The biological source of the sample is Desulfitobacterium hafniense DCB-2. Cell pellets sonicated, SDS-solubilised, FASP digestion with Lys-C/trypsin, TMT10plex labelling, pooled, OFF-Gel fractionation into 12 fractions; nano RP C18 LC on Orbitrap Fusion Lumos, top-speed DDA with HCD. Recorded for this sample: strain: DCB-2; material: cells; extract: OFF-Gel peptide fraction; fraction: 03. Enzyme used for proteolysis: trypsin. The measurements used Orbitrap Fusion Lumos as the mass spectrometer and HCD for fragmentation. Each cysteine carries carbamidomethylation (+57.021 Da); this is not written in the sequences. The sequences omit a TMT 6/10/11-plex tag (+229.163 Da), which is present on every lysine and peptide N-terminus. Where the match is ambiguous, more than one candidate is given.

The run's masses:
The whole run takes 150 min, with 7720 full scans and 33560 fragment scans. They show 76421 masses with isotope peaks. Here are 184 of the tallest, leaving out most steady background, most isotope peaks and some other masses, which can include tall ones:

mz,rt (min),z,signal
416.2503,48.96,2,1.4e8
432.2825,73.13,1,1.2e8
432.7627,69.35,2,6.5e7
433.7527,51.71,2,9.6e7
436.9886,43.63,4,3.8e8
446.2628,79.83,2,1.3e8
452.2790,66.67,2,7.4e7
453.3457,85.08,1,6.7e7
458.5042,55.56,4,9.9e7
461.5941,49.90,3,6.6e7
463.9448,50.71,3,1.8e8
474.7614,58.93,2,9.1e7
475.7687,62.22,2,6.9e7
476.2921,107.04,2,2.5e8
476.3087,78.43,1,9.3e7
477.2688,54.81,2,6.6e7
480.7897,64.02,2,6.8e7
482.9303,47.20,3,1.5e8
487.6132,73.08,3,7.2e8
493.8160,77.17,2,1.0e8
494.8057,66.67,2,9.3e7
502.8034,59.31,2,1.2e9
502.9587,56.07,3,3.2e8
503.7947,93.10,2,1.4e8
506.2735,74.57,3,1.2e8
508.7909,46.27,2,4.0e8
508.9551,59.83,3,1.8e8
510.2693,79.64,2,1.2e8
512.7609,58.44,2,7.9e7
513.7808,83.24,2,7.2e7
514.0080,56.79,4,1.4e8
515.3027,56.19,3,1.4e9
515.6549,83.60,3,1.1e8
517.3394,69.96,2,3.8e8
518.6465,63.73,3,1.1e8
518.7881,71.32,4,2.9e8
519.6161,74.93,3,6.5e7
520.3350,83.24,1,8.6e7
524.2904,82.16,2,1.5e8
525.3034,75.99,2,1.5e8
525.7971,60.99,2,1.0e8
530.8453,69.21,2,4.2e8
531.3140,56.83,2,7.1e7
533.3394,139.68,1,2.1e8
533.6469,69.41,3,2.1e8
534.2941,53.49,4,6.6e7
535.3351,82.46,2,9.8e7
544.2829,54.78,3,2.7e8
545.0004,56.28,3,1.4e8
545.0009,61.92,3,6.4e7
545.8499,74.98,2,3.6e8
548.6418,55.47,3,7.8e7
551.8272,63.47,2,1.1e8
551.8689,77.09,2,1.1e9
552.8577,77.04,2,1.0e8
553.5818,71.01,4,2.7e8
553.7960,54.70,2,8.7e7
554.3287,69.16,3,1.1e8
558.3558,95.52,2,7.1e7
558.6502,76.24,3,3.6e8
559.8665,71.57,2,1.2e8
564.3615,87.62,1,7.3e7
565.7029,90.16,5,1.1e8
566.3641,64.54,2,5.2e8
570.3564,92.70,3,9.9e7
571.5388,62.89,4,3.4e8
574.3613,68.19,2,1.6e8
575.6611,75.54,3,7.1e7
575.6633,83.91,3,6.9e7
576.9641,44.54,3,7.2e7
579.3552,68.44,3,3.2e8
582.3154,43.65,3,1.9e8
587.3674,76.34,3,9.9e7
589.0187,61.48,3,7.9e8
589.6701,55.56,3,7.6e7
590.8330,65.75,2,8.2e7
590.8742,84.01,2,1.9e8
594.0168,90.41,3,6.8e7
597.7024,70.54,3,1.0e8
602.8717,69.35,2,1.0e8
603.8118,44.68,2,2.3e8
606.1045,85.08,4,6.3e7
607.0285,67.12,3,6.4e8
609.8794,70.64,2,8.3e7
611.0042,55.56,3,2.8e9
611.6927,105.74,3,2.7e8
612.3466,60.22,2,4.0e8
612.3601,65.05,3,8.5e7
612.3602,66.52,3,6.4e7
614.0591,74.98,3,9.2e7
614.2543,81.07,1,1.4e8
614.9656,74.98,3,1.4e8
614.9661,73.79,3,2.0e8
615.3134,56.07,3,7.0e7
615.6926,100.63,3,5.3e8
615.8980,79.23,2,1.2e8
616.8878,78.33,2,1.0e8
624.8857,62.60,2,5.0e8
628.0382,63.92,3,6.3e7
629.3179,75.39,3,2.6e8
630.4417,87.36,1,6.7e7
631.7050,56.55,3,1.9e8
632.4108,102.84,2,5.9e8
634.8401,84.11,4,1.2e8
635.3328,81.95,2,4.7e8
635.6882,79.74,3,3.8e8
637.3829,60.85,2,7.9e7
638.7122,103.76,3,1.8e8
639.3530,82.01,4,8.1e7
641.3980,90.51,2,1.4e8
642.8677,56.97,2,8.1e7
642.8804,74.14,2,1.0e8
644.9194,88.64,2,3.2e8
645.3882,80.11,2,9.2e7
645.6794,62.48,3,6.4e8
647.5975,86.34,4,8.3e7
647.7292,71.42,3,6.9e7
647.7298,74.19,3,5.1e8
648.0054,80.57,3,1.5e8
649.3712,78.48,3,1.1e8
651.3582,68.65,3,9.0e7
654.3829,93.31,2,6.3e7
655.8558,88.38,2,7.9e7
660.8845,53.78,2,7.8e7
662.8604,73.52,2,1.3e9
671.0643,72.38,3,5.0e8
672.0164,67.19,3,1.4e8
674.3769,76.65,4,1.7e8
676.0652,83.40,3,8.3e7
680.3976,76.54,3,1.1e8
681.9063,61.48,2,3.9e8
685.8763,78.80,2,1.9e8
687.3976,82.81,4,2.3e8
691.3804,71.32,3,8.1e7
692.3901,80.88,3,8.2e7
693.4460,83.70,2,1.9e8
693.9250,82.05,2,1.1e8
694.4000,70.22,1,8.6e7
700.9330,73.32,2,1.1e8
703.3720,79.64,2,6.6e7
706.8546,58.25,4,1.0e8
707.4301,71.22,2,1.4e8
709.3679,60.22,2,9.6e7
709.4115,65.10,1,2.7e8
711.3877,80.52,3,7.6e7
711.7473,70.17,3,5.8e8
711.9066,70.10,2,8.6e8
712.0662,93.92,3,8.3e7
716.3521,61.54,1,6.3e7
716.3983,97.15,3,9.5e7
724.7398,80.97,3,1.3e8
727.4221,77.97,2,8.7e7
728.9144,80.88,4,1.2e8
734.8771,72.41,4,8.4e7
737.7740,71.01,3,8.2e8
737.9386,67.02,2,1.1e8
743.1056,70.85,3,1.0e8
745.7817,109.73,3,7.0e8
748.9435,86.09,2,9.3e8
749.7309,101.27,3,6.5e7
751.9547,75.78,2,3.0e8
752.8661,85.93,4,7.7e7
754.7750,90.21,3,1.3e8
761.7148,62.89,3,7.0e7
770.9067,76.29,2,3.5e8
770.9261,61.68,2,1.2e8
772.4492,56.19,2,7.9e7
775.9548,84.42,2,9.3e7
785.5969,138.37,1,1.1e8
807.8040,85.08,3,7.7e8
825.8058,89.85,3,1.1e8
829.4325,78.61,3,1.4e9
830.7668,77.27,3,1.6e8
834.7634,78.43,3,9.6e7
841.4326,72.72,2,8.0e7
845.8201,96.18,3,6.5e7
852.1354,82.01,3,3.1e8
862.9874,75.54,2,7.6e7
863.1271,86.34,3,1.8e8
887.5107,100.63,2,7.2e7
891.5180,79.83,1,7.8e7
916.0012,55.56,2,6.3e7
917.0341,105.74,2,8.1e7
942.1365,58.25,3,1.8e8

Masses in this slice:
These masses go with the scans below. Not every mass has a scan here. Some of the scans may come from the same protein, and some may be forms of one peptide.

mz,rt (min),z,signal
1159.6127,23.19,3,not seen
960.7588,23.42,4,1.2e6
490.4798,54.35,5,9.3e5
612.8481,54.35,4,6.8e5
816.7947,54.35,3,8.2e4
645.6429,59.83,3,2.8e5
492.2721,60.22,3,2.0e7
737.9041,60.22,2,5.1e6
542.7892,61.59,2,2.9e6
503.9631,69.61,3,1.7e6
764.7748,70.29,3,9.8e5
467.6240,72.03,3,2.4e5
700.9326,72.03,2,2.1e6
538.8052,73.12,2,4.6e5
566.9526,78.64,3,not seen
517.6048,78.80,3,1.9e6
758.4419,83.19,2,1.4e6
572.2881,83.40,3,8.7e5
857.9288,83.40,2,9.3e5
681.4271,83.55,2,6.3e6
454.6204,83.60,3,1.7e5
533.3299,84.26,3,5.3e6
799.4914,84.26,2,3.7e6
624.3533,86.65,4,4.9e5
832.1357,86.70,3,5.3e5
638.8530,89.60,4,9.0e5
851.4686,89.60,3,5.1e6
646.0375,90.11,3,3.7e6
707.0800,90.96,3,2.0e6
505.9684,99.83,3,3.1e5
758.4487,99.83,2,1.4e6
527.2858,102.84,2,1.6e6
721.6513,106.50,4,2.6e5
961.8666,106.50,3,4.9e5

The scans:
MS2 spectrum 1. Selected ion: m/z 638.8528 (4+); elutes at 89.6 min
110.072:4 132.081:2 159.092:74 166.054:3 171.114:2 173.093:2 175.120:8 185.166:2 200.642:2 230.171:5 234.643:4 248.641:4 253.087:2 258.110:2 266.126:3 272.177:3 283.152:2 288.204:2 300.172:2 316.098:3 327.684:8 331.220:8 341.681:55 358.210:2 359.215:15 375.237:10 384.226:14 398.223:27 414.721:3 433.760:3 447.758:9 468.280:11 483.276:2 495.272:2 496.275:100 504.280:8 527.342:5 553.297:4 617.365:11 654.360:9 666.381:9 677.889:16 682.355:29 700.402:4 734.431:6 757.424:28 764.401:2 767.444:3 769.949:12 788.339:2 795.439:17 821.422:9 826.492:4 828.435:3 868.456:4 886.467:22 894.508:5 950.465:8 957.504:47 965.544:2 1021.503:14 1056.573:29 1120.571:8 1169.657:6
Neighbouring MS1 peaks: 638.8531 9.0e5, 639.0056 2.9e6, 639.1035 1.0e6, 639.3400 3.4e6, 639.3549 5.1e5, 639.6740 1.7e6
Peak identities: 166.05 -> y1 +M[+15.9949] | 253.09 -> y2 +S | 788.34 -> y7 | 331.22 -> b1 +T | 527.34 -> b3 +PV | 677.89 -> b8^2+ | 734.43 -> b9^2+ +L | 769.95 -> b10^2+ +A | 826.49 -> b11^2+ +L | 767.44 -> b17^3+ | 110.07 -> imm H | 230.17 -> cleaved tag
Peptide: TPVPEKEDLALLAQHQASM[+15.9949]
Match probability: 0.85
Could also be: none of these 0.15

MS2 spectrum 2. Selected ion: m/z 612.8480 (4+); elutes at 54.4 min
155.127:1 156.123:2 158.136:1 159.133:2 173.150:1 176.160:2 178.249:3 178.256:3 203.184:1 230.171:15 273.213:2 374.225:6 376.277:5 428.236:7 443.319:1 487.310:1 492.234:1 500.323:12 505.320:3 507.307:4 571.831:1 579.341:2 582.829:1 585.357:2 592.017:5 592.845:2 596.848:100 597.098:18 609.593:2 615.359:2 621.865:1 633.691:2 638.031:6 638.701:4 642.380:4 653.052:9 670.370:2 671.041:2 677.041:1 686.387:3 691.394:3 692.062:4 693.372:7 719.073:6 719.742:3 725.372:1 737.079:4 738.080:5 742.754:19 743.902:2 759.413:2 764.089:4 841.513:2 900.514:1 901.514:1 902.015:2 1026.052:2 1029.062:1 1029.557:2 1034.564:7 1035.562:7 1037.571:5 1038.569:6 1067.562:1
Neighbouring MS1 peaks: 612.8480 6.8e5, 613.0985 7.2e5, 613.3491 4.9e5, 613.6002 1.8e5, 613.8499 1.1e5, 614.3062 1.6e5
Peak identities: 376.28 -> y1 +K | 505.32 -> y2 +E | 642.38 -> y3 +H | 500.32 -> y4^2+ +K | 621.87 -> y6^2+ +QD | 686.39 -> y7^2+ +E | 743.90 -> y8^2+ +D | 615.36 -> y9^3+ +K | 653.05 -> y10^3+ +I | 691.39 -> y11^3+ +D | 492.23 -> b2 +M[+15.9949]D | 725.37 -> b8^2+ | 487.31 -> y2-H2O | 428.24 -> b2-CH4SO | 596.85 -> precursor-CH4SO^4+ | 230.17 -> cleaved tag | 597.10 -> precursor-CH4SO^4+ isotope
Peptide: M[+15.9949]DIKDEQDKHEK
Match probability: 0.90
Could also be: none in contention

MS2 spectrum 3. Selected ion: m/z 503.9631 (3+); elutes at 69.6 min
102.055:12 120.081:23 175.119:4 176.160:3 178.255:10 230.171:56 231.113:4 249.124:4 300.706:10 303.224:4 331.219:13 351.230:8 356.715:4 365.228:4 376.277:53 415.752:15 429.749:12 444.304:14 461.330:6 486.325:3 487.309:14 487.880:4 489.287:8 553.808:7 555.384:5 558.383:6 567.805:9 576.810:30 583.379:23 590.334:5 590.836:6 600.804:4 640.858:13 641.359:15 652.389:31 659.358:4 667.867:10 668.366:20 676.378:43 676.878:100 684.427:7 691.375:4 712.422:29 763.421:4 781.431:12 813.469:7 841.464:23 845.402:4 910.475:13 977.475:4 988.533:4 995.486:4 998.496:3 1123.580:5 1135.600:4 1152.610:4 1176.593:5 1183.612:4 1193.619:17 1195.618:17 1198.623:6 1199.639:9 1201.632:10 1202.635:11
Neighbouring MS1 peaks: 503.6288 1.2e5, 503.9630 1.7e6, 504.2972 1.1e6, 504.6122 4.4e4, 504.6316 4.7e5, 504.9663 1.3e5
Peak identities: 376.28 -> y1 +K | 652.39 -> y3 +FE | 781.43 -> y4 +E | 910.48 -> y5 +E | 590.33 -> y7^2+ +LR | 331.22 -> b1 +T | 444.30 -> b2 +L | 300.71 -> b3^2+ +R | 365.23 -> b4^2+ +E | 429.75 -> b5^2+ +E | 567.81 -> b7^2+ +FE | 487.31 -> y2-H2O | 763.42 -> y4-H2O | 583.38 -> b3-NH3 | 712.42 -> b4-NH3 | 356.72 -> b4-NH3^2+ | 841.46 -> b5-NH3 | 988.53 -> b6-NH3 | 303.22 -> a1 | 102.06 -> imm E | 120.08 -> imm F | 230.17 -> cleaved tag | 590.84 -> y7^2+ isotope
Peptide: TLREEFEK
Match probability: 0.99
Could also be: none in contention

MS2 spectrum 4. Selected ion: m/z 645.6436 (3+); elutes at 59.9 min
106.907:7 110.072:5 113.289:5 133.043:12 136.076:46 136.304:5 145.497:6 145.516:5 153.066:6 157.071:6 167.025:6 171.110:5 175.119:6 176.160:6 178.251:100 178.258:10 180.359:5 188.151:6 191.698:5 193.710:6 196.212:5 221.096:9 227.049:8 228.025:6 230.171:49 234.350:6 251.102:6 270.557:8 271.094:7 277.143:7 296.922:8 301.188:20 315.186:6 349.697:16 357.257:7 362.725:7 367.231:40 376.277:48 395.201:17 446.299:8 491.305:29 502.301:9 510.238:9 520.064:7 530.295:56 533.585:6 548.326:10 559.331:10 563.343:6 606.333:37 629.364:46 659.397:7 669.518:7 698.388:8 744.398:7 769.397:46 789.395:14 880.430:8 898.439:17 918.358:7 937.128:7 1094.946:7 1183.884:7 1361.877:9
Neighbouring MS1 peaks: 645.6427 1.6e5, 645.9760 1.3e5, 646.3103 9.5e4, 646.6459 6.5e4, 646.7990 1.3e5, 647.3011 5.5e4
Peak identities: 376.28 -> y1 +K | 491.31 -> y2 +D | 606.33 -> y3 +D | 769.40 -> y4 +Y | 898.44 -> y5 +E | 367.23 -> b1 +H | 530.30 -> b2 +Y | 629.36 -> b3 +V | 315.19 -> b3^2+ | 789.40 -> b4 +C | 395.20 -> b4^2+ | 880.43 -> y5-H2O | 510.24 -> b6-H2O^2+ | 502.30 -> a2 | 110.07 -> imm H | 133.04 -> imm C(cam) | 136.08 -> imm Y | 230.17 -> cleaved tag
Peptide: HYVCM[+15.9949]TEYDDK
Match probability: 0.99
Could also be: none in contention

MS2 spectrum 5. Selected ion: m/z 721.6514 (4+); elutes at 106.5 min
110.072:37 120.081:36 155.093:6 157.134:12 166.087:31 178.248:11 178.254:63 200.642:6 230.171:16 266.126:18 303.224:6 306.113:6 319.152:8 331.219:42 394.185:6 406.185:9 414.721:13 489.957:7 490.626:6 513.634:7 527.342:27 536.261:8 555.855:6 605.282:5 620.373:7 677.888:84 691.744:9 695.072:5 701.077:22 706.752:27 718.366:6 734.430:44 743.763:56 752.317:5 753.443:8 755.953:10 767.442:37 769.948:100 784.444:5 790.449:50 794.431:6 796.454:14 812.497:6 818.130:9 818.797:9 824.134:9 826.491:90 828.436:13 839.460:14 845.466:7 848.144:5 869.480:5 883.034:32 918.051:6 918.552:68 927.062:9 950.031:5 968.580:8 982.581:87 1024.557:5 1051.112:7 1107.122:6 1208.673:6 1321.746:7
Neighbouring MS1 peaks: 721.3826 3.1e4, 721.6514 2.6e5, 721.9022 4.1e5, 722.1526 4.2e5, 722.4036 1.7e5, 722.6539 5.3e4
Against scan 1, this peptide measures about 331.19 Da heavier. Shared peaks include scan 1's b1, b3, b8^2+, b9^2+, b10^2+, b11^2+ and b17^3+.
Peak identities: 166.09 -> y1 +F | 331.22 -> b1 +T | 527.34 -> b3 +PV | 753.44 -> b5 +PE | 555.86 -> b6^2+ +K | 620.37 -> b7^2+ +E | 677.89 -> b8^2+ +D | 734.43 -> b9^2+ +L | 769.95 -> b10^2+ +A | 826.49 -> b11^2+ +L | 883.03 -> b12^2+ +L | 918.55 -> b13^2+ +A | 982.58 -> b14^2+ +Q | 1051.11 -> b15^2+ +H | 701.08 -> b15^3+ | 743.76 -> b16^3+ +Q | 767.44 -> b17^3+ +A | 796.45 -> b18^3+ +S | 845.47 -> b19^3+ +M[+15.9949] | 303.22 -> a1 | 266.13 -> int. QH | 306.11 -> int. ASM[+15.9949] | 394.19 -> int. QHQ | 828.44 -> int. PEKED | 110.07 -> imm H | 120.08 -> imm F | 230.17 -> cleaved tag
Peptide: TPVPEKEDLALLAQHQASM[+15.9949]AIF
Match probability: 0.95
Could also be: none in contention

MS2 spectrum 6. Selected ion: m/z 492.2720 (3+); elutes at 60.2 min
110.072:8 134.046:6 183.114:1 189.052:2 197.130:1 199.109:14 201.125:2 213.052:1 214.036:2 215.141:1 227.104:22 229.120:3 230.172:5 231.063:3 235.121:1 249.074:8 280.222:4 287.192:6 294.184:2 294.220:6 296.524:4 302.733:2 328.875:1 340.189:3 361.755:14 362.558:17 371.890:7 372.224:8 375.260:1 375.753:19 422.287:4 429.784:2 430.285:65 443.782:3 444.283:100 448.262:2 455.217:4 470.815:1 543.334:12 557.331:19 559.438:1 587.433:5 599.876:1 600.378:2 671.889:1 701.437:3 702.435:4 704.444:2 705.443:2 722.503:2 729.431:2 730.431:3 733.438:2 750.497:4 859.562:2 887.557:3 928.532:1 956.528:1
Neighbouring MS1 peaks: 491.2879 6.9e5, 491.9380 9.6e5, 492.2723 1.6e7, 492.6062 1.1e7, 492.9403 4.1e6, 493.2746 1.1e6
Peak identities: 134.05 -> y1 +D | 249.07 -> y2 +D | 587.43 -> b1 +K | 294.22 -> b1^2+ | 750.50 -> b2 +Y | 375.75 -> b2^2+ | 887.56 -> b3 +H | 444.28 -> b3^2+ | 557.33 -> b5^2+ +PE | 231.06 -> y2-H2O | 559.44 -> a1 | 722.50 -> a2 | 859.56 -> a3 | 199.11 -> int. PE-CO | 201.13 -> int. ID-CO | 227.10 -> int. PE | 229.12 -> int. ID | 235.12 -> int. HP | 340.19 -> int. PEI | 455.22 -> int. PEID | 110.07 -> imm H | 230.17 -> cleaved tag
Peptide: KYHPEIDD
Match probability: 0.99
Could also be: none in contention

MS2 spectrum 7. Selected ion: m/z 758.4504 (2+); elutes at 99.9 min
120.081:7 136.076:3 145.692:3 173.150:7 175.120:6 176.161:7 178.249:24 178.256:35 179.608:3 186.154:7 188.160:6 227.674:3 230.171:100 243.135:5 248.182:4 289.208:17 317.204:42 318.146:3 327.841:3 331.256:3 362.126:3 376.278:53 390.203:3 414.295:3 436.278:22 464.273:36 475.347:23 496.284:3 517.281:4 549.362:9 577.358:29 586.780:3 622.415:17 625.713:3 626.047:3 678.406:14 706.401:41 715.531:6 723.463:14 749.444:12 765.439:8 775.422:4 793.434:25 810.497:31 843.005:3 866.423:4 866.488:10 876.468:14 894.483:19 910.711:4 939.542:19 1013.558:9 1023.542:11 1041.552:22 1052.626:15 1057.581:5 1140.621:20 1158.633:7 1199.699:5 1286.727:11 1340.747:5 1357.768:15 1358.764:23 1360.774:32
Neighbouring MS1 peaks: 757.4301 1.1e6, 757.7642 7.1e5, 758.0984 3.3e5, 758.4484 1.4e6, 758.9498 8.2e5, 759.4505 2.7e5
Peak identities: 376.28 -> y1 +K | 475.35 -> y2 +V | 622.42 -> y3 +F | 723.46 -> y4 +T | 810.50 -> y5 +S | 939.54 -> y6 +E | 1052.63 -> y7 +L | 1199.70 -> y8 +F | 317.20 -> b1 +S | 464.27 -> b2 +F | 577.36 -> b3 +L | 706.40 -> b4 +E | 793.43 -> b5 +S | 894.48 -> b6 +T | 1041.55 -> b7 +F | 1140.62 -> b8 +V | 775.42 -> b5-H2O | 876.47 -> b6-H2O | 1023.54 -> b7-H2O | 289.21 -> a1 | 436.28 -> a2 | 549.36 -> a3 | 678.41 -> a4 | 765.44 -> a5 | 866.49 -> a6 | 1013.56 -> a7 | 749.44 -> precursor-H2O^2+ | 243.14 -> int. LE | 390.20 -> int. FLE | 120.08 -> imm F | 230.17 -> cleaved tag
Peptide: SFLESTFVK
Match probability: 0.99
Could also be: none in contention

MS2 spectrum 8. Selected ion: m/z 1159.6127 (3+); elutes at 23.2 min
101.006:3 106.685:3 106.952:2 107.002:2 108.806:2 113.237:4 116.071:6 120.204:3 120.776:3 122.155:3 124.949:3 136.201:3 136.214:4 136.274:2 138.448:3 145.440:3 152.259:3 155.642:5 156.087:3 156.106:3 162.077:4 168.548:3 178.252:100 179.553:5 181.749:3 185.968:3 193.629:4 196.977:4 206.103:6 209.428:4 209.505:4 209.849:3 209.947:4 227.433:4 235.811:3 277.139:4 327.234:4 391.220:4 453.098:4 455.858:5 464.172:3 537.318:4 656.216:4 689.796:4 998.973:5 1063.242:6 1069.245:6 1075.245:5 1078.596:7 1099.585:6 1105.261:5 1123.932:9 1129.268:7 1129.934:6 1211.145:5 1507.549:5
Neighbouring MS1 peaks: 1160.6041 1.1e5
Peak identities: nothing assigned
Peptide: unassigned

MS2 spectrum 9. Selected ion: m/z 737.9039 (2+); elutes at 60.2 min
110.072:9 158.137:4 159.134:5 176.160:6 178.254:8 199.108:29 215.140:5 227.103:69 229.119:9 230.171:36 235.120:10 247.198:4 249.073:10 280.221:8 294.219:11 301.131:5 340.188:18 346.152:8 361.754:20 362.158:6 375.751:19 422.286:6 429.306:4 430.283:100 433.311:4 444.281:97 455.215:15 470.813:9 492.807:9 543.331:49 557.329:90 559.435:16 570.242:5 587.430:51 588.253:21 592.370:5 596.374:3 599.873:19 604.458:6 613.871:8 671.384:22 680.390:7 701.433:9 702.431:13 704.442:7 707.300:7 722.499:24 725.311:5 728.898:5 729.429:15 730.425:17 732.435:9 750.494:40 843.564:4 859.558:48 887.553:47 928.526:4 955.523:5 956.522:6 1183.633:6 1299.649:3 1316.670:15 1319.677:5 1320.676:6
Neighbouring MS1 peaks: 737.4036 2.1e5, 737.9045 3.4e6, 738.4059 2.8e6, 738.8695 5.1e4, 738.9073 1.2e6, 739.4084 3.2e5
Same neutral mass as scan 6, at another charge and at about the same time. The peaks in common include scan 6's b1, b2, b3, b5^2+ and y2.
Peak identities: 249.07 -> y2 +DD | 362.16 -> y3 +I | 588.25 -> y5 +PE | 725.31 -> y6 +H | 587.43 -> b1 +K | 750.49 -> b2 +Y | 887.55 -> b3 +H | 492.81 -> b4^2+ +P | 557.33 -> b5^2+ +E | 613.87 -> b6^2+ +I | 671.38 -> b7^2+ +D | 570.24 -> y5-H2O | 707.30 -> y6-H2O | 559.44 -> a1 | 722.50 -> a2 | 859.56 -> a3 | 728.90 -> precursor-H2O^2+ | 340.19 -> int. PEI | 455.22 -> int. PEID | 110.07 -> imm H | 230.17 -> cleaved tag
Peptide: KYHPEIDD
Match probability: 0.99
Could also be: none in contention

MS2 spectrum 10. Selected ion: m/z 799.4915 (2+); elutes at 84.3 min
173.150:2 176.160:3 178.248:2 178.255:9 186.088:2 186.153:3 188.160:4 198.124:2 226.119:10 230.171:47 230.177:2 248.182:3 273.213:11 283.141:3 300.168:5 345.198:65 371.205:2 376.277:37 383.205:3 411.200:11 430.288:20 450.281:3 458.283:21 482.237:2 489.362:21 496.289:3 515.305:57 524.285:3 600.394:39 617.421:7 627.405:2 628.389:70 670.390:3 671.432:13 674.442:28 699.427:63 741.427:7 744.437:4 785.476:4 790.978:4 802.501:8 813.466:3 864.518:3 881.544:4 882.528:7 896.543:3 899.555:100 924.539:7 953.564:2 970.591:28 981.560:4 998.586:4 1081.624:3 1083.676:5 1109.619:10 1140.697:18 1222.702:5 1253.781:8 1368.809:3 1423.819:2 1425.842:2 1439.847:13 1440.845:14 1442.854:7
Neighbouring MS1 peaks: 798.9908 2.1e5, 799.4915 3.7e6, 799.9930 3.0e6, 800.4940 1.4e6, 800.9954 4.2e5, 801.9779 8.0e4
Peak identities: 376.28 -> y1 +K | 489.36 -> y2 +L | 617.42 -> y3 +Q | 674.44 -> y4 +G | 802.50 -> y5 +Q | 899.56 -> y6 +P | 450.28 -> y6^2+ | 970.59 -> y7 +A | 1083.68 -> y8 +L | 1140.70 -> y9 +G | 1253.78 -> y10 +I | 345.20 -> b1 +D | 458.28 -> b2 +I | 515.31 -> b3 +G | 628.39 -> b4 +L | 699.43 -> b5 +A | 924.54 -> b7 +PQ | 981.56 -> b8 +G | 1109.62 -> b9 +Q | 1222.70 -> b10 +L | 600.39 -> y3-NH3 | 785.48 -> y5-NH3 | 882.53 -> y6-NH3 | 953.56 -> y7-NH3 | 430.29 -> a2 | 671.43 -> a5 | 896.54 -> a7 | 1081.62 -> a9 | 790.98 -> precursor-NH3^2+ | 186.09 -> int. QG | 198.12 -> int. PQ-CO | 226.12 -> int. PQ | 283.14 -> int. PQG | 411.20 -> int. PQGQ | 524.29 -> int. PQGQL | 230.17 -> cleaved tag
Peptide: DIGLAPQGQLK
Match probability: 0.99
Could also be: none in contention

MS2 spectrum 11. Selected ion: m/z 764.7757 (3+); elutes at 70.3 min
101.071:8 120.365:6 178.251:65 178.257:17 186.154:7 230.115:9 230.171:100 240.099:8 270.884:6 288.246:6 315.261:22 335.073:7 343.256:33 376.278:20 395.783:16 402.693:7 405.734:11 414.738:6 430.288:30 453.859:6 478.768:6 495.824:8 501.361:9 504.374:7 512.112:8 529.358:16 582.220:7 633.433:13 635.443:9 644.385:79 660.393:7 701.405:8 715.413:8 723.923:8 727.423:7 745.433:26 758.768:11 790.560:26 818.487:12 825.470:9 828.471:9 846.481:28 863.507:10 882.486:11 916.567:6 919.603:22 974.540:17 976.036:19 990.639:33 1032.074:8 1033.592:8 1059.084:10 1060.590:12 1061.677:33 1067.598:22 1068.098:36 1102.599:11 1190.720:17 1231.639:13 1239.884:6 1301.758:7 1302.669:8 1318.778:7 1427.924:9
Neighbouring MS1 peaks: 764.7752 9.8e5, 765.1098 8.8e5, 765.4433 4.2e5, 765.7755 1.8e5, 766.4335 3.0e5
Peak identities: 376.28 -> y1 +K | 790.56 -> y3 +GK | 395.78 -> y3^2+ | 919.60 -> y4 +E | 990.64 -> y5 +A | 495.82 -> y5^2+ | 1061.68 -> y6 +A | 1190.72 -> y7 +E | 1318.78 -> y8 +Q | 723.92 -> y9^2+ +Q | 882.49 -> y12^2+ +DTT | 343.26 -> b1 +L | 430.29 -> b2 +S | 529.36 -> b3 +V | 644.39 -> b4 +D | 745.43 -> b5 +T | 846.48 -> b6 +T | 974.54 -> b7 +Q | 1102.60 -> b8 +Q | 1231.64 -> b9 +E | 1302.67 -> b10 +A | 1301.76 -> y8-NH3 | 715.41 -> y9-NH3^2+ | 727.42 -> b5-H2O | 828.47 -> b6-H2O | 315.26 -> a1 | 501.36 -> a3 | 818.49 -> a6 | 758.77 -> precursor-H2O^3+ | 230.12 -> int. TQ | 101.07 -> imm Q | 230.17 -> cleaved tag
Peptide: LSVDTTQQEAAEGKK
Match probability: 0.99
Could also be: none in contention

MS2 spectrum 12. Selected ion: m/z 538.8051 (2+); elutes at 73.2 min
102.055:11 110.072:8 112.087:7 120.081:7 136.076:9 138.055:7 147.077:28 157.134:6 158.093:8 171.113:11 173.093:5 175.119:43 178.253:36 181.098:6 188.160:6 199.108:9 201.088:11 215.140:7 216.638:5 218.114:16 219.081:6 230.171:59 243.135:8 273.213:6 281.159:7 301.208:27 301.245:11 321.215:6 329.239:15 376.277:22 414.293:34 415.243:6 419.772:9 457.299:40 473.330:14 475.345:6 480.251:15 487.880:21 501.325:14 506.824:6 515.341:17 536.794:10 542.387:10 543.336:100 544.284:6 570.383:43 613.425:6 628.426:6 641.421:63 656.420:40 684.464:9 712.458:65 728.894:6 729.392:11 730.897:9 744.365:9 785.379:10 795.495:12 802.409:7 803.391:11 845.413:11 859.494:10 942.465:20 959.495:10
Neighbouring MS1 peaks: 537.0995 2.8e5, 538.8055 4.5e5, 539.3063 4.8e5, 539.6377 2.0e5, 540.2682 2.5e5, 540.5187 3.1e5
Peak identities: 147.08 -> y1 +Q | 218.11 -> y2 +A | 329.24 -> b1 +V | 457.30 -> b2 +Q | 570.38 -> b3 +L | 641.42 -> b4 +A | 712.46 -> b5 +A | 859.49 -> b6 +M[+15.9949] | 201.09 -> y2-NH3 | 795.50 -> b6-CH4SO | 301.25 -> a1 | 542.39 -> a3 | 613.43 -> a4 | 684.46 -> a5 | 230.17 -> cleaved tag
Peptide: VQLAAM[+15.9949]AQ
Match probability: 0.99
Could also be: none in contention

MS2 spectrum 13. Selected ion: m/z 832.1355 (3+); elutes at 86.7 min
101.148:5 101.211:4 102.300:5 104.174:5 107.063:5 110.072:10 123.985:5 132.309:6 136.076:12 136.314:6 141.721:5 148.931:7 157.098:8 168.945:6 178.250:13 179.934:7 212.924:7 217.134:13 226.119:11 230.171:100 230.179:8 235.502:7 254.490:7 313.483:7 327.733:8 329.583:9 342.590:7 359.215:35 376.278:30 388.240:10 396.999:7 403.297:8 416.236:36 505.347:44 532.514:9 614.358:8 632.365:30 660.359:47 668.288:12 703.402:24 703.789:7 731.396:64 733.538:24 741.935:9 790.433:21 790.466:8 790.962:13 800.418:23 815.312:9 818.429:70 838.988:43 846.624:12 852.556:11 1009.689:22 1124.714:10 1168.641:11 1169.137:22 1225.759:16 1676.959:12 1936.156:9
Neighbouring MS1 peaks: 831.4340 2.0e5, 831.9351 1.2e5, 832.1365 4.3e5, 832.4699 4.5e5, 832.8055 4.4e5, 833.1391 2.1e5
Peak identities: 376.28 -> y1 +K | 733.54 -> y2 +K | 846.62 -> y3 +L | 1009.69 -> y4 +Y | 505.35 -> y4^2+ | 1124.71 -> y5 +D | 1225.76 -> y6 +T | 741.94 -> y8^2+ +QE | 790.47 -> y9^2+ +P | 1676.96 -> y10 +P | 838.99 -> y10^2+ | 359.22 -> b1 +E | 416.24 -> b2 +G | 660.36 -> b4 +PF | 731.40 -> b5 +A | 818.43 -> b6 +S | 800.42 -> b6-H2O | 388.24 -> a2 | 632.37 -> a4 | 703.40 -> a5 | 790.43 -> a6 | 226.12 -> int. PQ | 668.29 -> int. PPQETD | 136.08 -> imm Y | 230.17 -> cleaved tag | 790.96 -> y9^2+ isotope
Peptide: EGPFASPPQETDYLKK
Match probability: 0.99
Could also be: none in contention

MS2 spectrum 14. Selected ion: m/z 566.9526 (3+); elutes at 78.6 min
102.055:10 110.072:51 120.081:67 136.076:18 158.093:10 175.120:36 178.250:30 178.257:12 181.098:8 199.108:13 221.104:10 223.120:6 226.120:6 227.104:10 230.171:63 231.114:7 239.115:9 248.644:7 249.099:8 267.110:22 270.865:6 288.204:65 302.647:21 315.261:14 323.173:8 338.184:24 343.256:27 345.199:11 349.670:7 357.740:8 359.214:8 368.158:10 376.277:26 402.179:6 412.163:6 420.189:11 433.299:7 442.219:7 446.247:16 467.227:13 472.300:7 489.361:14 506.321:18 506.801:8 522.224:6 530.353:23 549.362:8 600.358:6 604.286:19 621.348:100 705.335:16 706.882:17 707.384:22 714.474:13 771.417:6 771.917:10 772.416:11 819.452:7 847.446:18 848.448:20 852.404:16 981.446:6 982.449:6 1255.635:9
Peak identities: 175.12 -> y1 +R | 338.18 -> y2 +Y | 467.23 -> y3 +E | 604.29 -> y4 +H | 302.65 -> y4^2+ | 705.34 -> y5 +T | 852.40 -> y6 +F | 981.45 -> y7 +E | 343.26 -> b1 +L | 506.32 -> b2 +Y | 621.35 -> b3 +D | 847.45 -> b5 +PE | 158.09 -> y1-NH3 | 315.26 -> a1 | 819.45 -> a5 | 199.11 -> int. PE-CO | 221.10 -> int. TH-H2O | 227.10 -> int. PE | 239.12 -> int. TH | 249.10 -> int. HE-H2O | 267.11 -> int. HE | 368.16 -> int. THE | 102.06 -> imm E | 110.07 -> imm H | 120.08 -> imm F | 136.08 -> imm Y | 230.17 -> cleaved tag | 982.45 -> y7 isotope
Peptide: LYDPEFTHEYR
Match probability: 0.99
Could also be: none in contention

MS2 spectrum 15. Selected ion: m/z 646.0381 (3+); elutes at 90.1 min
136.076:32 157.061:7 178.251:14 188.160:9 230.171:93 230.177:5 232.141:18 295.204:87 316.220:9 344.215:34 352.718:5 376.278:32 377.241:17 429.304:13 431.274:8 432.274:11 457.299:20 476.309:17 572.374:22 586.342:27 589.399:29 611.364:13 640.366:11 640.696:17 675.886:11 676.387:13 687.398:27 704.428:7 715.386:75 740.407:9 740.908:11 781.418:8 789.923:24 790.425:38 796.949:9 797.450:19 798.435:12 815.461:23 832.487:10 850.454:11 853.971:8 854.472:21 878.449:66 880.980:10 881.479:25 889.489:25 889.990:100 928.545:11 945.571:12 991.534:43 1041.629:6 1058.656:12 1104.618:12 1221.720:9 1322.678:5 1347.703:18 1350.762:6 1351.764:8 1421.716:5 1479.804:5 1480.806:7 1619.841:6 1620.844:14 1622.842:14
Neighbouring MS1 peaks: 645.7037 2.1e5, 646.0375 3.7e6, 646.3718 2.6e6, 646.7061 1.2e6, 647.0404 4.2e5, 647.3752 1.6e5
Peak identities: 376.28 -> y1 +K | 589.40 -> y3 +GR | 295.20 -> y3^2+ | 704.43 -> y4 +D | 352.72 -> y4^2+ | 832.49 -> y5 +Q | 945.57 -> y6 +L | 1058.66 -> y7 +L | 1221.72 -> y8 +Y | 611.36 -> y8^2+ | 1350.76 -> y9 +E | 675.89 -> y9^2+ | 1479.80 -> y10 +E | 740.41 -> y10^2+ | 796.95 -> y11^2+ +I | 344.22 -> b1 +N | 457.30 -> b2 +I | 586.34 -> b3 +E | 715.39 -> b4 +E | 878.45 -> b5 +Y | 991.53 -> b6 +L | 1104.62 -> b7 +L | 1347.70 -> b9 +QD | 572.37 -> y3-NH3 | 687.40 -> y4-NH3 | 815.46 -> y5-NH3 | 928.55 -> y6-NH3 | 1041.63 -> y7-NH3 | 316.22 -> a1 | 429.30 -> a2 | 850.45 -> a5 | 640.37 -> precursor-NH3^3+ | 136.08 -> imm Y | 230.17 -> cleaved tag | 640.70 -> precursor-NH3^3+ isotope | 676.39 -> y9^2+ isotope | 740.91 -> y10^2+ isotope | 1351.76 -> y9 isotope | 1480.81 -> y10 isotope
Peptide: NIEEYLLQDGRK
Match probability: 0.99
Could also be: none in contention

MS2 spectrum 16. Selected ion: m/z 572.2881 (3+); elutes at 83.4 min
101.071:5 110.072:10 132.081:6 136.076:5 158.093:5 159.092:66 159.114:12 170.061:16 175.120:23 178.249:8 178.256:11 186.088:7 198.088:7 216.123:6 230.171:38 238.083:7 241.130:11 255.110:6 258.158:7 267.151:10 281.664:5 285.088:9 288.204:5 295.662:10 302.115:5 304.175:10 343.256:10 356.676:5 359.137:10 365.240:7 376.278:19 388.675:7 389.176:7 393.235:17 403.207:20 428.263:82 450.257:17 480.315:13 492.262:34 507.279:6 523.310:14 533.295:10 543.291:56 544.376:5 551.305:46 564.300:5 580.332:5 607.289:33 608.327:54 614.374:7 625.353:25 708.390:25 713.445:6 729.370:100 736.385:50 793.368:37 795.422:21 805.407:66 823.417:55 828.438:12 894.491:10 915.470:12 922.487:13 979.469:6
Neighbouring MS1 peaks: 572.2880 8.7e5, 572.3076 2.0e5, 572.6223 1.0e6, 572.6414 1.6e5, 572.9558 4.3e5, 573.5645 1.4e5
Peak identities: 175.12 -> y1 +R | 492.26 -> y4 +GIM[+15.9949] | 607.29 -> y5 +D | 793.37 -> y6 +W | 979.47 -> y8 +SV | 393.24 -> b1 +Y | 450.26 -> b2 +G | 551.31 -> b3 +T | 608.33 -> b4 +G | 736.39 -> b5 +Q | 823.42 -> b6 +S | 922.49 -> b7 +V | 158.09 -> y1-NH3 | 258.16 -> y2-CH4SO | 428.26 -> y4-CH4SO | 543.29 -> y5-CH4SO | 729.37 -> y6-CH4SO | 388.68 -> y6-NH3^2+ | 828.44 -> y7-CH4SO | 915.47 -> y8-CH4SO | 533.30 -> b3-H2O | 805.41 -> b6-H2O | 365.24 -> a1 | 523.31 -> a3 | 580.33 -> a4 | 708.39 -> a5 | 795.42 -> a6 | 894.49 -> a7 | 186.09 -> int. GQ | 302.12 -> int. WD | 359.14 -> int. WDG | 101.07 -> imm Q | 136.08 -> imm Y | 159.09 -> imm W | 230.17 -> cleaved tag
Peptide: YGTGQSVWDGIM[+15.9949]R
Match probability: 0.99
Could also be: none in contention

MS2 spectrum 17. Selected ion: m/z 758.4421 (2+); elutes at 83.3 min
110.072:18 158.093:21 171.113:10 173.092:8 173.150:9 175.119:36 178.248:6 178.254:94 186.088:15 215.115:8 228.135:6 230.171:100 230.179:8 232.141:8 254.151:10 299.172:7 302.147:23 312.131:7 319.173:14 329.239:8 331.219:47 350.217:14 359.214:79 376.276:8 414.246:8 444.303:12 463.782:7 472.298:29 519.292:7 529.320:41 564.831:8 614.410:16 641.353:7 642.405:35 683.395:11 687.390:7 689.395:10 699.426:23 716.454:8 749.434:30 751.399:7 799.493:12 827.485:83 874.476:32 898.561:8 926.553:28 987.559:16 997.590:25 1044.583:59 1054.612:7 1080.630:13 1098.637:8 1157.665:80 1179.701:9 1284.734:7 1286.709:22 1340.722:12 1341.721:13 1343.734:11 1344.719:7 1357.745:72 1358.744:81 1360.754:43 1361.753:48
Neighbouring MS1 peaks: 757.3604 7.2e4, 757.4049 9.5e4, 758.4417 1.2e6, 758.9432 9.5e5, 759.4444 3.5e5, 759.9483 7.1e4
Peak identities: 175.12 -> y1 +R | 232.14 -> y2 +G | 319.17 -> y3 +S | 519.29 -> y5 +TV | 689.40 -> y7 +VA | 874.48 -> y9 +GQ | 987.56 -> y10 +L | 1044.58 -> y11 +G | 1157.67 -> y12 +L | 359.21 -> b1 +E | 472.30 -> b2 +L | 529.32 -> b3 +G | 642.41 -> b4 +L | 699.43 -> b5 +G | 827.49 -> b6 +Q | 926.55 -> b7 +V | 997.59 -> b8 +A | 1098.64 -> b9 +T | 1284.73 -> b11 +VS | 158.09 -> y1-NH3 | 215.12 -> y2-NH3 | 302.15 -> y3-NH3 | 1080.63 -> b9-H2O | 1179.70 -> b10-H2O | 331.22 -> a1 | 444.30 -> a2 | 614.41 -> a4 | 799.49 -> a6 | 898.56 -> a7 | 749.43 -> precursor-H2O^2+ | 171.11 -> int. LG | 173.09 -> int. AT | 186.09 -> int. GQ | 228.14 -> int. QV | 299.17 -> int. LGQ | 230.17 -> cleaved tag
Peptide: ELGLGQVATVSGR
Match probability: 0.99
Could also be: none in contention

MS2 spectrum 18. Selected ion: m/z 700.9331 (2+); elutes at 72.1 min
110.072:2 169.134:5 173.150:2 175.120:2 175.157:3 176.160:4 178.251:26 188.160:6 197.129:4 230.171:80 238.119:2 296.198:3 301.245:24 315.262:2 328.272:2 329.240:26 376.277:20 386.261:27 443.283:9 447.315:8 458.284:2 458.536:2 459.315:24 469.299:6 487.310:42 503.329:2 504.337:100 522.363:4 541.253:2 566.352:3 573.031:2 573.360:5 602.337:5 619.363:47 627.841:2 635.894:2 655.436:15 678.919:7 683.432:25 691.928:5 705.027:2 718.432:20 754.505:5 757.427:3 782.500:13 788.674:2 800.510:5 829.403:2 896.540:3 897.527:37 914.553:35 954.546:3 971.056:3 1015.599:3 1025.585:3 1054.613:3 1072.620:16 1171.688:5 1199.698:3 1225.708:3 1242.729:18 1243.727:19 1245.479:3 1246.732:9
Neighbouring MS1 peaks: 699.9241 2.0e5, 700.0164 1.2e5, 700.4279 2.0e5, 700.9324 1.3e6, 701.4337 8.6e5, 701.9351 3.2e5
Peak identities: 376.28 -> y1 +K | 447.32 -> y2 +A | 504.34 -> y3 +G | 619.36 -> y4 +D | 718.43 -> y5 +V | 914.55 -> y7 +PV | 1015.60 -> y8 +T | 1072.62 -> y9 +G | 329.24 -> b1 +V | 386.26 -> b2 +G | 487.31 -> b3 +T | 683.43 -> b5 +PV | 782.50 -> b6 +V | 897.53 -> b7 +D | 954.55 -> b8 +G | 1025.59 -> b9 +A | 602.34 -> y4-NH3 | 896.54 -> y7-H2O | 1054.61 -> y9-H2O | 469.30 -> b3-H2O | 566.35 -> b4-H2O | 301.25 -> a1 | 459.32 -> a3 | 655.44 -> a5 | 754.51 -> a6 | 691.93 -> precursor-H2O^2+ | 169.13 -> int. PV-CO | 197.13 -> int. PV | 296.20 -> int. PVV | 230.17 -> cleaved tag
Peptide: VGTPVVDGAK
Match probability: 0.99
Could also be: none in contention

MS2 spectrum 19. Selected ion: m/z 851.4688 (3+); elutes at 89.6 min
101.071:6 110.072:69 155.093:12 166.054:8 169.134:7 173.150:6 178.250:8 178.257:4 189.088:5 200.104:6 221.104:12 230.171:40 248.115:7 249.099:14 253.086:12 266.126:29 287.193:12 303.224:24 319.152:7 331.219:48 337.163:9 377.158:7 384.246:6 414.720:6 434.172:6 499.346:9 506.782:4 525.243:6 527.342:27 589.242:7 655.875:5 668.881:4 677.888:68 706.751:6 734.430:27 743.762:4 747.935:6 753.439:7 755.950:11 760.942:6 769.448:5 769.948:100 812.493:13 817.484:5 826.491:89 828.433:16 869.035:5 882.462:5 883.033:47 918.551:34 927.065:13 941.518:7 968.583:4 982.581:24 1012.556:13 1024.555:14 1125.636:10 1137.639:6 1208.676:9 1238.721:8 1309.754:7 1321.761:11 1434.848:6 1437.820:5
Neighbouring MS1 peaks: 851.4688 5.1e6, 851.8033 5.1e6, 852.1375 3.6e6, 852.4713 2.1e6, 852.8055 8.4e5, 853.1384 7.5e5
The same neutral mass as scan 1, at another charge and at about the same time. Shared peaks include scan 1's b1, b3, b8^2+, b9^2+, b10^2+, b11^2+, y1 and y2.
Peak identities: 166.05 -> y1 +M[+15.9949] | 253.09 -> y2 +S | 589.24 -> y5 +HQA | 331.22 -> b1 +T | 527.34 -> b3 +PV | 753.44 -> b5 +PE | 677.89 -> b8^2+ +KED | 734.43 -> b9^2+ +L | 769.95 -> b10^2+ +A | 826.49 -> b11^2+ +L | 883.03 -> b12^2+ +L | 918.55 -> b13^2+ +A | 982.58 -> b14^2+ +Q | 189.09 -> y2-CH4SO | 434.17 -> y4-H2O | 525.24 -> y5-CH4SO | 668.88 -> b8-H2O^2+ | 760.94 -> b10-H2O^2+ | 817.48 -> b11-H2O^2+ | 303.22 -> a1 | 499.35 -> a3 | 200.10 -> int. AQ | 266.13 -> int. QH | 337.16 -> int. AQH | 828.43 -> int. PEKED | 941.52 -> int. PEKEDL | 101.07 -> imm Q | 110.07 -> imm H | 230.17 -> cleaved tag
Peptide: TPVPEKEDLALLAQHQASM[+15.9949]
Match probability: 0.99
Could also be: none in contention

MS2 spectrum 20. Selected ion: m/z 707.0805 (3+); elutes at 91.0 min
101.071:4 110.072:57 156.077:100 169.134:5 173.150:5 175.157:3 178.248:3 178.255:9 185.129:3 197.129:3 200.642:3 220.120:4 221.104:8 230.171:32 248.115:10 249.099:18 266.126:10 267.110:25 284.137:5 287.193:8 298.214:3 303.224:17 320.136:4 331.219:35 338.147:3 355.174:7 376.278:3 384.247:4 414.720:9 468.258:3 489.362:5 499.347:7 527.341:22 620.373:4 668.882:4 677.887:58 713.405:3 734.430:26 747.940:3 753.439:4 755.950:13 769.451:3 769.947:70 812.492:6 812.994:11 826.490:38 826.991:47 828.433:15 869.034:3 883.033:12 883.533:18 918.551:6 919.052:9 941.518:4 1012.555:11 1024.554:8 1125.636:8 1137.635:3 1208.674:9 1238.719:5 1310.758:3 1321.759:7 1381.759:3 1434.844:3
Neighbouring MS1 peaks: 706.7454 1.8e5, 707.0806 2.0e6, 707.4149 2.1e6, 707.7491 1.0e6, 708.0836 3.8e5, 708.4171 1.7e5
Relative to scan 1, the neutral mass is about 433.16 Da lighter. The peaks in common include that scan's b1, b3, b8^2+, b9^2+, b10^2+ and b11^2+. Shifted by that mass: that scan's y7 to 355.17 (y3 here).
Peak identities: 156.08 -> y1 +H | 284.14 -> y2 +Q | 355.17 -> y3 +A | 468.26 -> y4 +L | 331.22 -> b1 +T | 527.34 -> b3 +PV | 753.44 -> b5 +PE | 620.37 -> b7^2+ +KE | 677.89 -> b8^2+ +D | 734.43 -> b9^2+ +L | 769.95 -> b10^2+ +A | 826.49 -> b11^2+ +L | 883.03 -> b12^2+ +L | 918.55 -> b13^2+ +A | 266.13 -> y2-H2O | 267.11 -> y2-NH3 | 338.15 -> y3-NH3 | 668.88 -> b8-H2O^2+ | 303.22 -> a1 | 499.35 -> a3 | 169.13 -> int. PV-CO | 185.13 -> int. LA | 197.13 -> int. PV | 298.21 -> int. LAL | 713.41 -> int. PEKE | 828.43 -> int. PEKED | 941.52 -> int. PEKEDL | 101.07 -> imm Q | 110.07 -> imm H | 230.17 -> cleaved tag | 826.99 -> b11^2+ isotope | 883.53 -> b12^2+ isotope | 919.05 -> b13^2+ isotope
Peptide: TPVPEKEDLALLAQH
Match probability: 0.99
Could also be: none in contention

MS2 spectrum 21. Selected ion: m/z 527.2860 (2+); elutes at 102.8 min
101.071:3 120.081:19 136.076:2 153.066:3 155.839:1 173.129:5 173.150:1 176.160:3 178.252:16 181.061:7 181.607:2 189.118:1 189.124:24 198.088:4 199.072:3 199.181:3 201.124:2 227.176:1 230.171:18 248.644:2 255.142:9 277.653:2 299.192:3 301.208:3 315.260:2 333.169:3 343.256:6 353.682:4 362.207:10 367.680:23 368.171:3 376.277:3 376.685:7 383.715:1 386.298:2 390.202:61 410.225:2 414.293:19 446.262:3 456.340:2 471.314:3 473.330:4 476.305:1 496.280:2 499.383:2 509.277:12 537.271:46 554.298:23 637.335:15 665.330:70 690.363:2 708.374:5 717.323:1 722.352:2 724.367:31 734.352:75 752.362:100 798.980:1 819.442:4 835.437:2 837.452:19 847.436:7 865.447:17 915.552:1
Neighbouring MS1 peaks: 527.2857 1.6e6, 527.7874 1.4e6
Peak identities: 189.12 -> y2 +LG | 390.20 -> b1 +C | 537.27 -> b2 +F | 665.33 -> b3 +Q | 752.36 -> b4 +S | 865.45 -> b5 +L | 734.35 -> b4-H2O | 847.44 -> b5-H2O | 362.21 -> a1 | 509.28 -> a2 | 637.34 -> a3 | 724.37 -> a4 | 837.45 -> a5 | 173.13 -> int. SL-CO | 199.18 -> int. LL-CO | 201.12 -> int. SL | 227.18 -> int. LL | 101.07 -> imm Q | 120.08 -> imm F | 230.17 -> cleaved tag
Peptide: CFQSLLG
Match probability: 0.85
Could also be: none of these 0.15

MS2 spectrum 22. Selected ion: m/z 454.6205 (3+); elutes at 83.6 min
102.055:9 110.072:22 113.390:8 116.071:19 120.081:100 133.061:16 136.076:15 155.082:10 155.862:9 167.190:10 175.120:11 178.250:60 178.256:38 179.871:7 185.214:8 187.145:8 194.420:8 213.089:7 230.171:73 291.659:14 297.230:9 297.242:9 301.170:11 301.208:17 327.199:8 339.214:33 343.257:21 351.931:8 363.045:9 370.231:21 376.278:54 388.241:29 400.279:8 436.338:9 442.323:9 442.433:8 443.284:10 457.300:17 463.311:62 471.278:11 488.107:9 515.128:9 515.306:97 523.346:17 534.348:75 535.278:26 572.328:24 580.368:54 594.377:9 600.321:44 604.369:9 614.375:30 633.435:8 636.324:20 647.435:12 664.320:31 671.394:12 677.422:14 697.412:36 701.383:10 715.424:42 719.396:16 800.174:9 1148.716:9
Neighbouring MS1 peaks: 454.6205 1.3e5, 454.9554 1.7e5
Peak identities: 376.28 -> y1 +K | 463.31 -> y2 +S | 534.35 -> y3 +A | 647.44 -> y4 +I | 343.26 -> b1 +I | 400.28 -> b2 +G | 515.31 -> b3 +D | 614.38 -> b4 +V | 715.42 -> b5 +T | 697.41 -> b5-H2O | 230.17 -> cleaved tag
Peptide: IGDVTIASK
Match probability: 0.99
Could also be: none in contention

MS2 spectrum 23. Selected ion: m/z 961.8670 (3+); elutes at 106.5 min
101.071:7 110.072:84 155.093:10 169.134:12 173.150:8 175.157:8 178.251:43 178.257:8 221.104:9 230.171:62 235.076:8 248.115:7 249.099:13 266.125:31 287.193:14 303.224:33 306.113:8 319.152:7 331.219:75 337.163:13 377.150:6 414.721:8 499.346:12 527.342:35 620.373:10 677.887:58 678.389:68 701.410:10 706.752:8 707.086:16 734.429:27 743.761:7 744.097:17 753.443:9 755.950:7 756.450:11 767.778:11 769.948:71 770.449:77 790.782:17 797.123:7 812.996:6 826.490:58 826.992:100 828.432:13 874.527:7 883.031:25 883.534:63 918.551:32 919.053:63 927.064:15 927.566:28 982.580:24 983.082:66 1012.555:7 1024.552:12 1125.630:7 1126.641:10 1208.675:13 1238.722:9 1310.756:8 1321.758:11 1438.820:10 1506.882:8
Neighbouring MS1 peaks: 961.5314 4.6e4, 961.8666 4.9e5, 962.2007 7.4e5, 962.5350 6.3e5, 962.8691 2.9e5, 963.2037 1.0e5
The same neutral mass as scan 5, at another charge and at about the same time. Recurring here: scan 5's b7^2+, b8^2+, b9^2+, b10^2+, b11^2+, b12^2+, b13^2+ and b14^2+.
Peak identities: 331.22 -> b1 +T | 527.34 -> b3 +PV | 753.44 -> b5 +PE | 620.37 -> b7^2+ +KE | 677.89 -> b8^2+ +D | 734.43 -> b9^2+ +L | 769.95 -> b10^2+ +A | 826.49 -> b11^2+ +L | 883.03 -> b12^2+ +L | 918.55 -> b13^2+ +A | 982.58 -> b14^2+ +Q | 874.53 -> b12-NH3^2+ | 303.22 -> a1 | 499.35 -> a3 | 306.11 -> int. ASM[+15.9949] | 337.16 -> int. AQH | 377.15 -> int. ASM[+15.9949]A | 828.43 -> int. PEKED | 101.07 -> imm Q | 110.07 -> imm H | 230.17 -> cleaved tag | 678.39 -> b8^2+ isotope | 770.45 -> b10^2+ isotope | 826.99 -> b11^2+ isotope | 919.05 -> b13^2+ isotope
Peptide: TPVPEKEDLALLAQHQASM[+15.9949]AIF
Match probability: 0.80
Could also be: TPVPEKEDLALLAQH[+15.9949]QASMAIF 0.15
The site of the modification is ambiguous.

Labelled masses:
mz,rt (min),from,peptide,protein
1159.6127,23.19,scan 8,no label,-
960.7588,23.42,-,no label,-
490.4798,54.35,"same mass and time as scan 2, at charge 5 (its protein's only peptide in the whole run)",M[+15.9949]DIKDEQDKHEK,Uncharacterized protein (B8FSY7) (rests on one peptide)
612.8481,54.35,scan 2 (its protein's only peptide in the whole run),M[+15.9949]DIKDEQDKHEK,Uncharacterized protein (B8FSY7) (rests on one peptide)
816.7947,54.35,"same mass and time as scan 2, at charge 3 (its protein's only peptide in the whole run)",M[+15.9949]DIKDEQDKHEK,Uncharacterized protein (B8FSY7) (rests on one peptide)
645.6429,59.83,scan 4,HYVCM[+15.9949]TEYDDK,gpmI
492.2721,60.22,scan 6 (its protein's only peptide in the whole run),KYHPEIDD,coaD (rests on one peptide)
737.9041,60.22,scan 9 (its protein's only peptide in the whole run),KYHPEIDD,coaD (rests on one peptide)
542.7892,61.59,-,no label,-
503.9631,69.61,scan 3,TLREEFEK,ahcY
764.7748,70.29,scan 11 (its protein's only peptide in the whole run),LSVDTTQQEAAEGKK,Prepilin-type N-terminal cleavage/methylation domain-containing protein (B8FQ82) (rests on one peptide)
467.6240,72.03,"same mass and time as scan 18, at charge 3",VGTPVVDGAK,rplU
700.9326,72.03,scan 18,VGTPVVDGAK,rplU
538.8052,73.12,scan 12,VQLAAM[+15.9949]AQ,ahcY
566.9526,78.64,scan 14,LYDPEFTHEYR,Precorrin-4 C11-methyltransferase (B8G236)
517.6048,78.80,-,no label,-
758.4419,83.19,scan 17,ELGLGQVATVSGR,gpmI
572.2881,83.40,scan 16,YGTGQSVWDGIM[+15.9949]R,ahcY
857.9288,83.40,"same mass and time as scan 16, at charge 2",YGTGQSVWDGIM[+15.9949]R,ahcY
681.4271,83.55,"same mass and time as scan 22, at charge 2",IGDVTIASK,CRISPR-associated protein TM1801 (B8FSK8)
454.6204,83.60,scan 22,IGDVTIASK,CRISPR-associated protein TM1801 (B8FSK8)
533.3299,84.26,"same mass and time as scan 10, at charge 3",DIGLAPQGQLK,ahcY
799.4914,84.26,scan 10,DIGLAPQGQLK,ahcY
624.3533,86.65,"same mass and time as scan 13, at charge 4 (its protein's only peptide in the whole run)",EGPFASPPQETDYLKK,Prokaryotic membrane lipoprotein lipid attachment site profile (B8FPG4) (rests on one peptide)
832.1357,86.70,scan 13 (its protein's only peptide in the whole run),EGPFASPPQETDYLKK,Prokaryotic membrane lipoprotein lipid attachment site profile (B8FPG4) (rests on one peptide)
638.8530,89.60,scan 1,TPVPEKEDLALLAQHQASM[+15.9949],Precorrin-4 C11-methyltransferase (B8G236)
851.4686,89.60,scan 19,TPVPEKEDLALLAQHQASM[+15.9949],Precorrin-4 C11-methyltransferase (B8G236)
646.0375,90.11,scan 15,NIEEYLLQDGRK,ahcY
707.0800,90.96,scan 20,TPVPEKEDLALLAQH,Precorrin-4 C11-methyltransferase (B8G236)
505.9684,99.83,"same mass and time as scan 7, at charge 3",SFLESTFVK,CRISPR-associated protein TM1801 (B8FSK8)
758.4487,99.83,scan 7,SFLESTFVK,CRISPR-associated protein TM1801 (B8FSK8)
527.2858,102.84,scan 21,CFQSLLG,precorrin-2 dehydrogenase (B8G2M4)
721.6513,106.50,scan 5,TPVPEKEDLALLAQHQASM[+15.9949]AIF,Precorrin-4 C11-methyltransferase (B8G236)
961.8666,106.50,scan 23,TPVPEKEDLALLAQHQASM[+15.9949]AIF (site uncertain),Precorrin-4 C11-methyltransferase (B8G236)

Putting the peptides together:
- Scans 1, 5, 14, 19, 20 and 23: 4 peptides of Precorrin-4 C11-methyltransferase (Dhaf_1298, B8G236). These scans cover residues 151-172 and 246-256 of its 261 residues.
- Scans 3, 10, 12, 15 and 16: 5 peptides of Adenosylhomocysteinase (ahcY, B8G010). These scans cover residues 19-29, 42-49, 198-210, 314-321 and 329-340 of its 428 residues.
- Scans 4 and 17: 2 peptides of 2,3-bisphosphoglycerate-independent phosphoglycerate mutase (gpmI, B8FXW0). These scans cover residues 171-183 and 287-297 of its 511 residues.
- Scans 7 and 22: 2 peptides of CRISPR-associated protein TM1801 (Dhaf_2185, B8FSK8). These scans cover residues 104-112 and 258-266 of its 294 residues.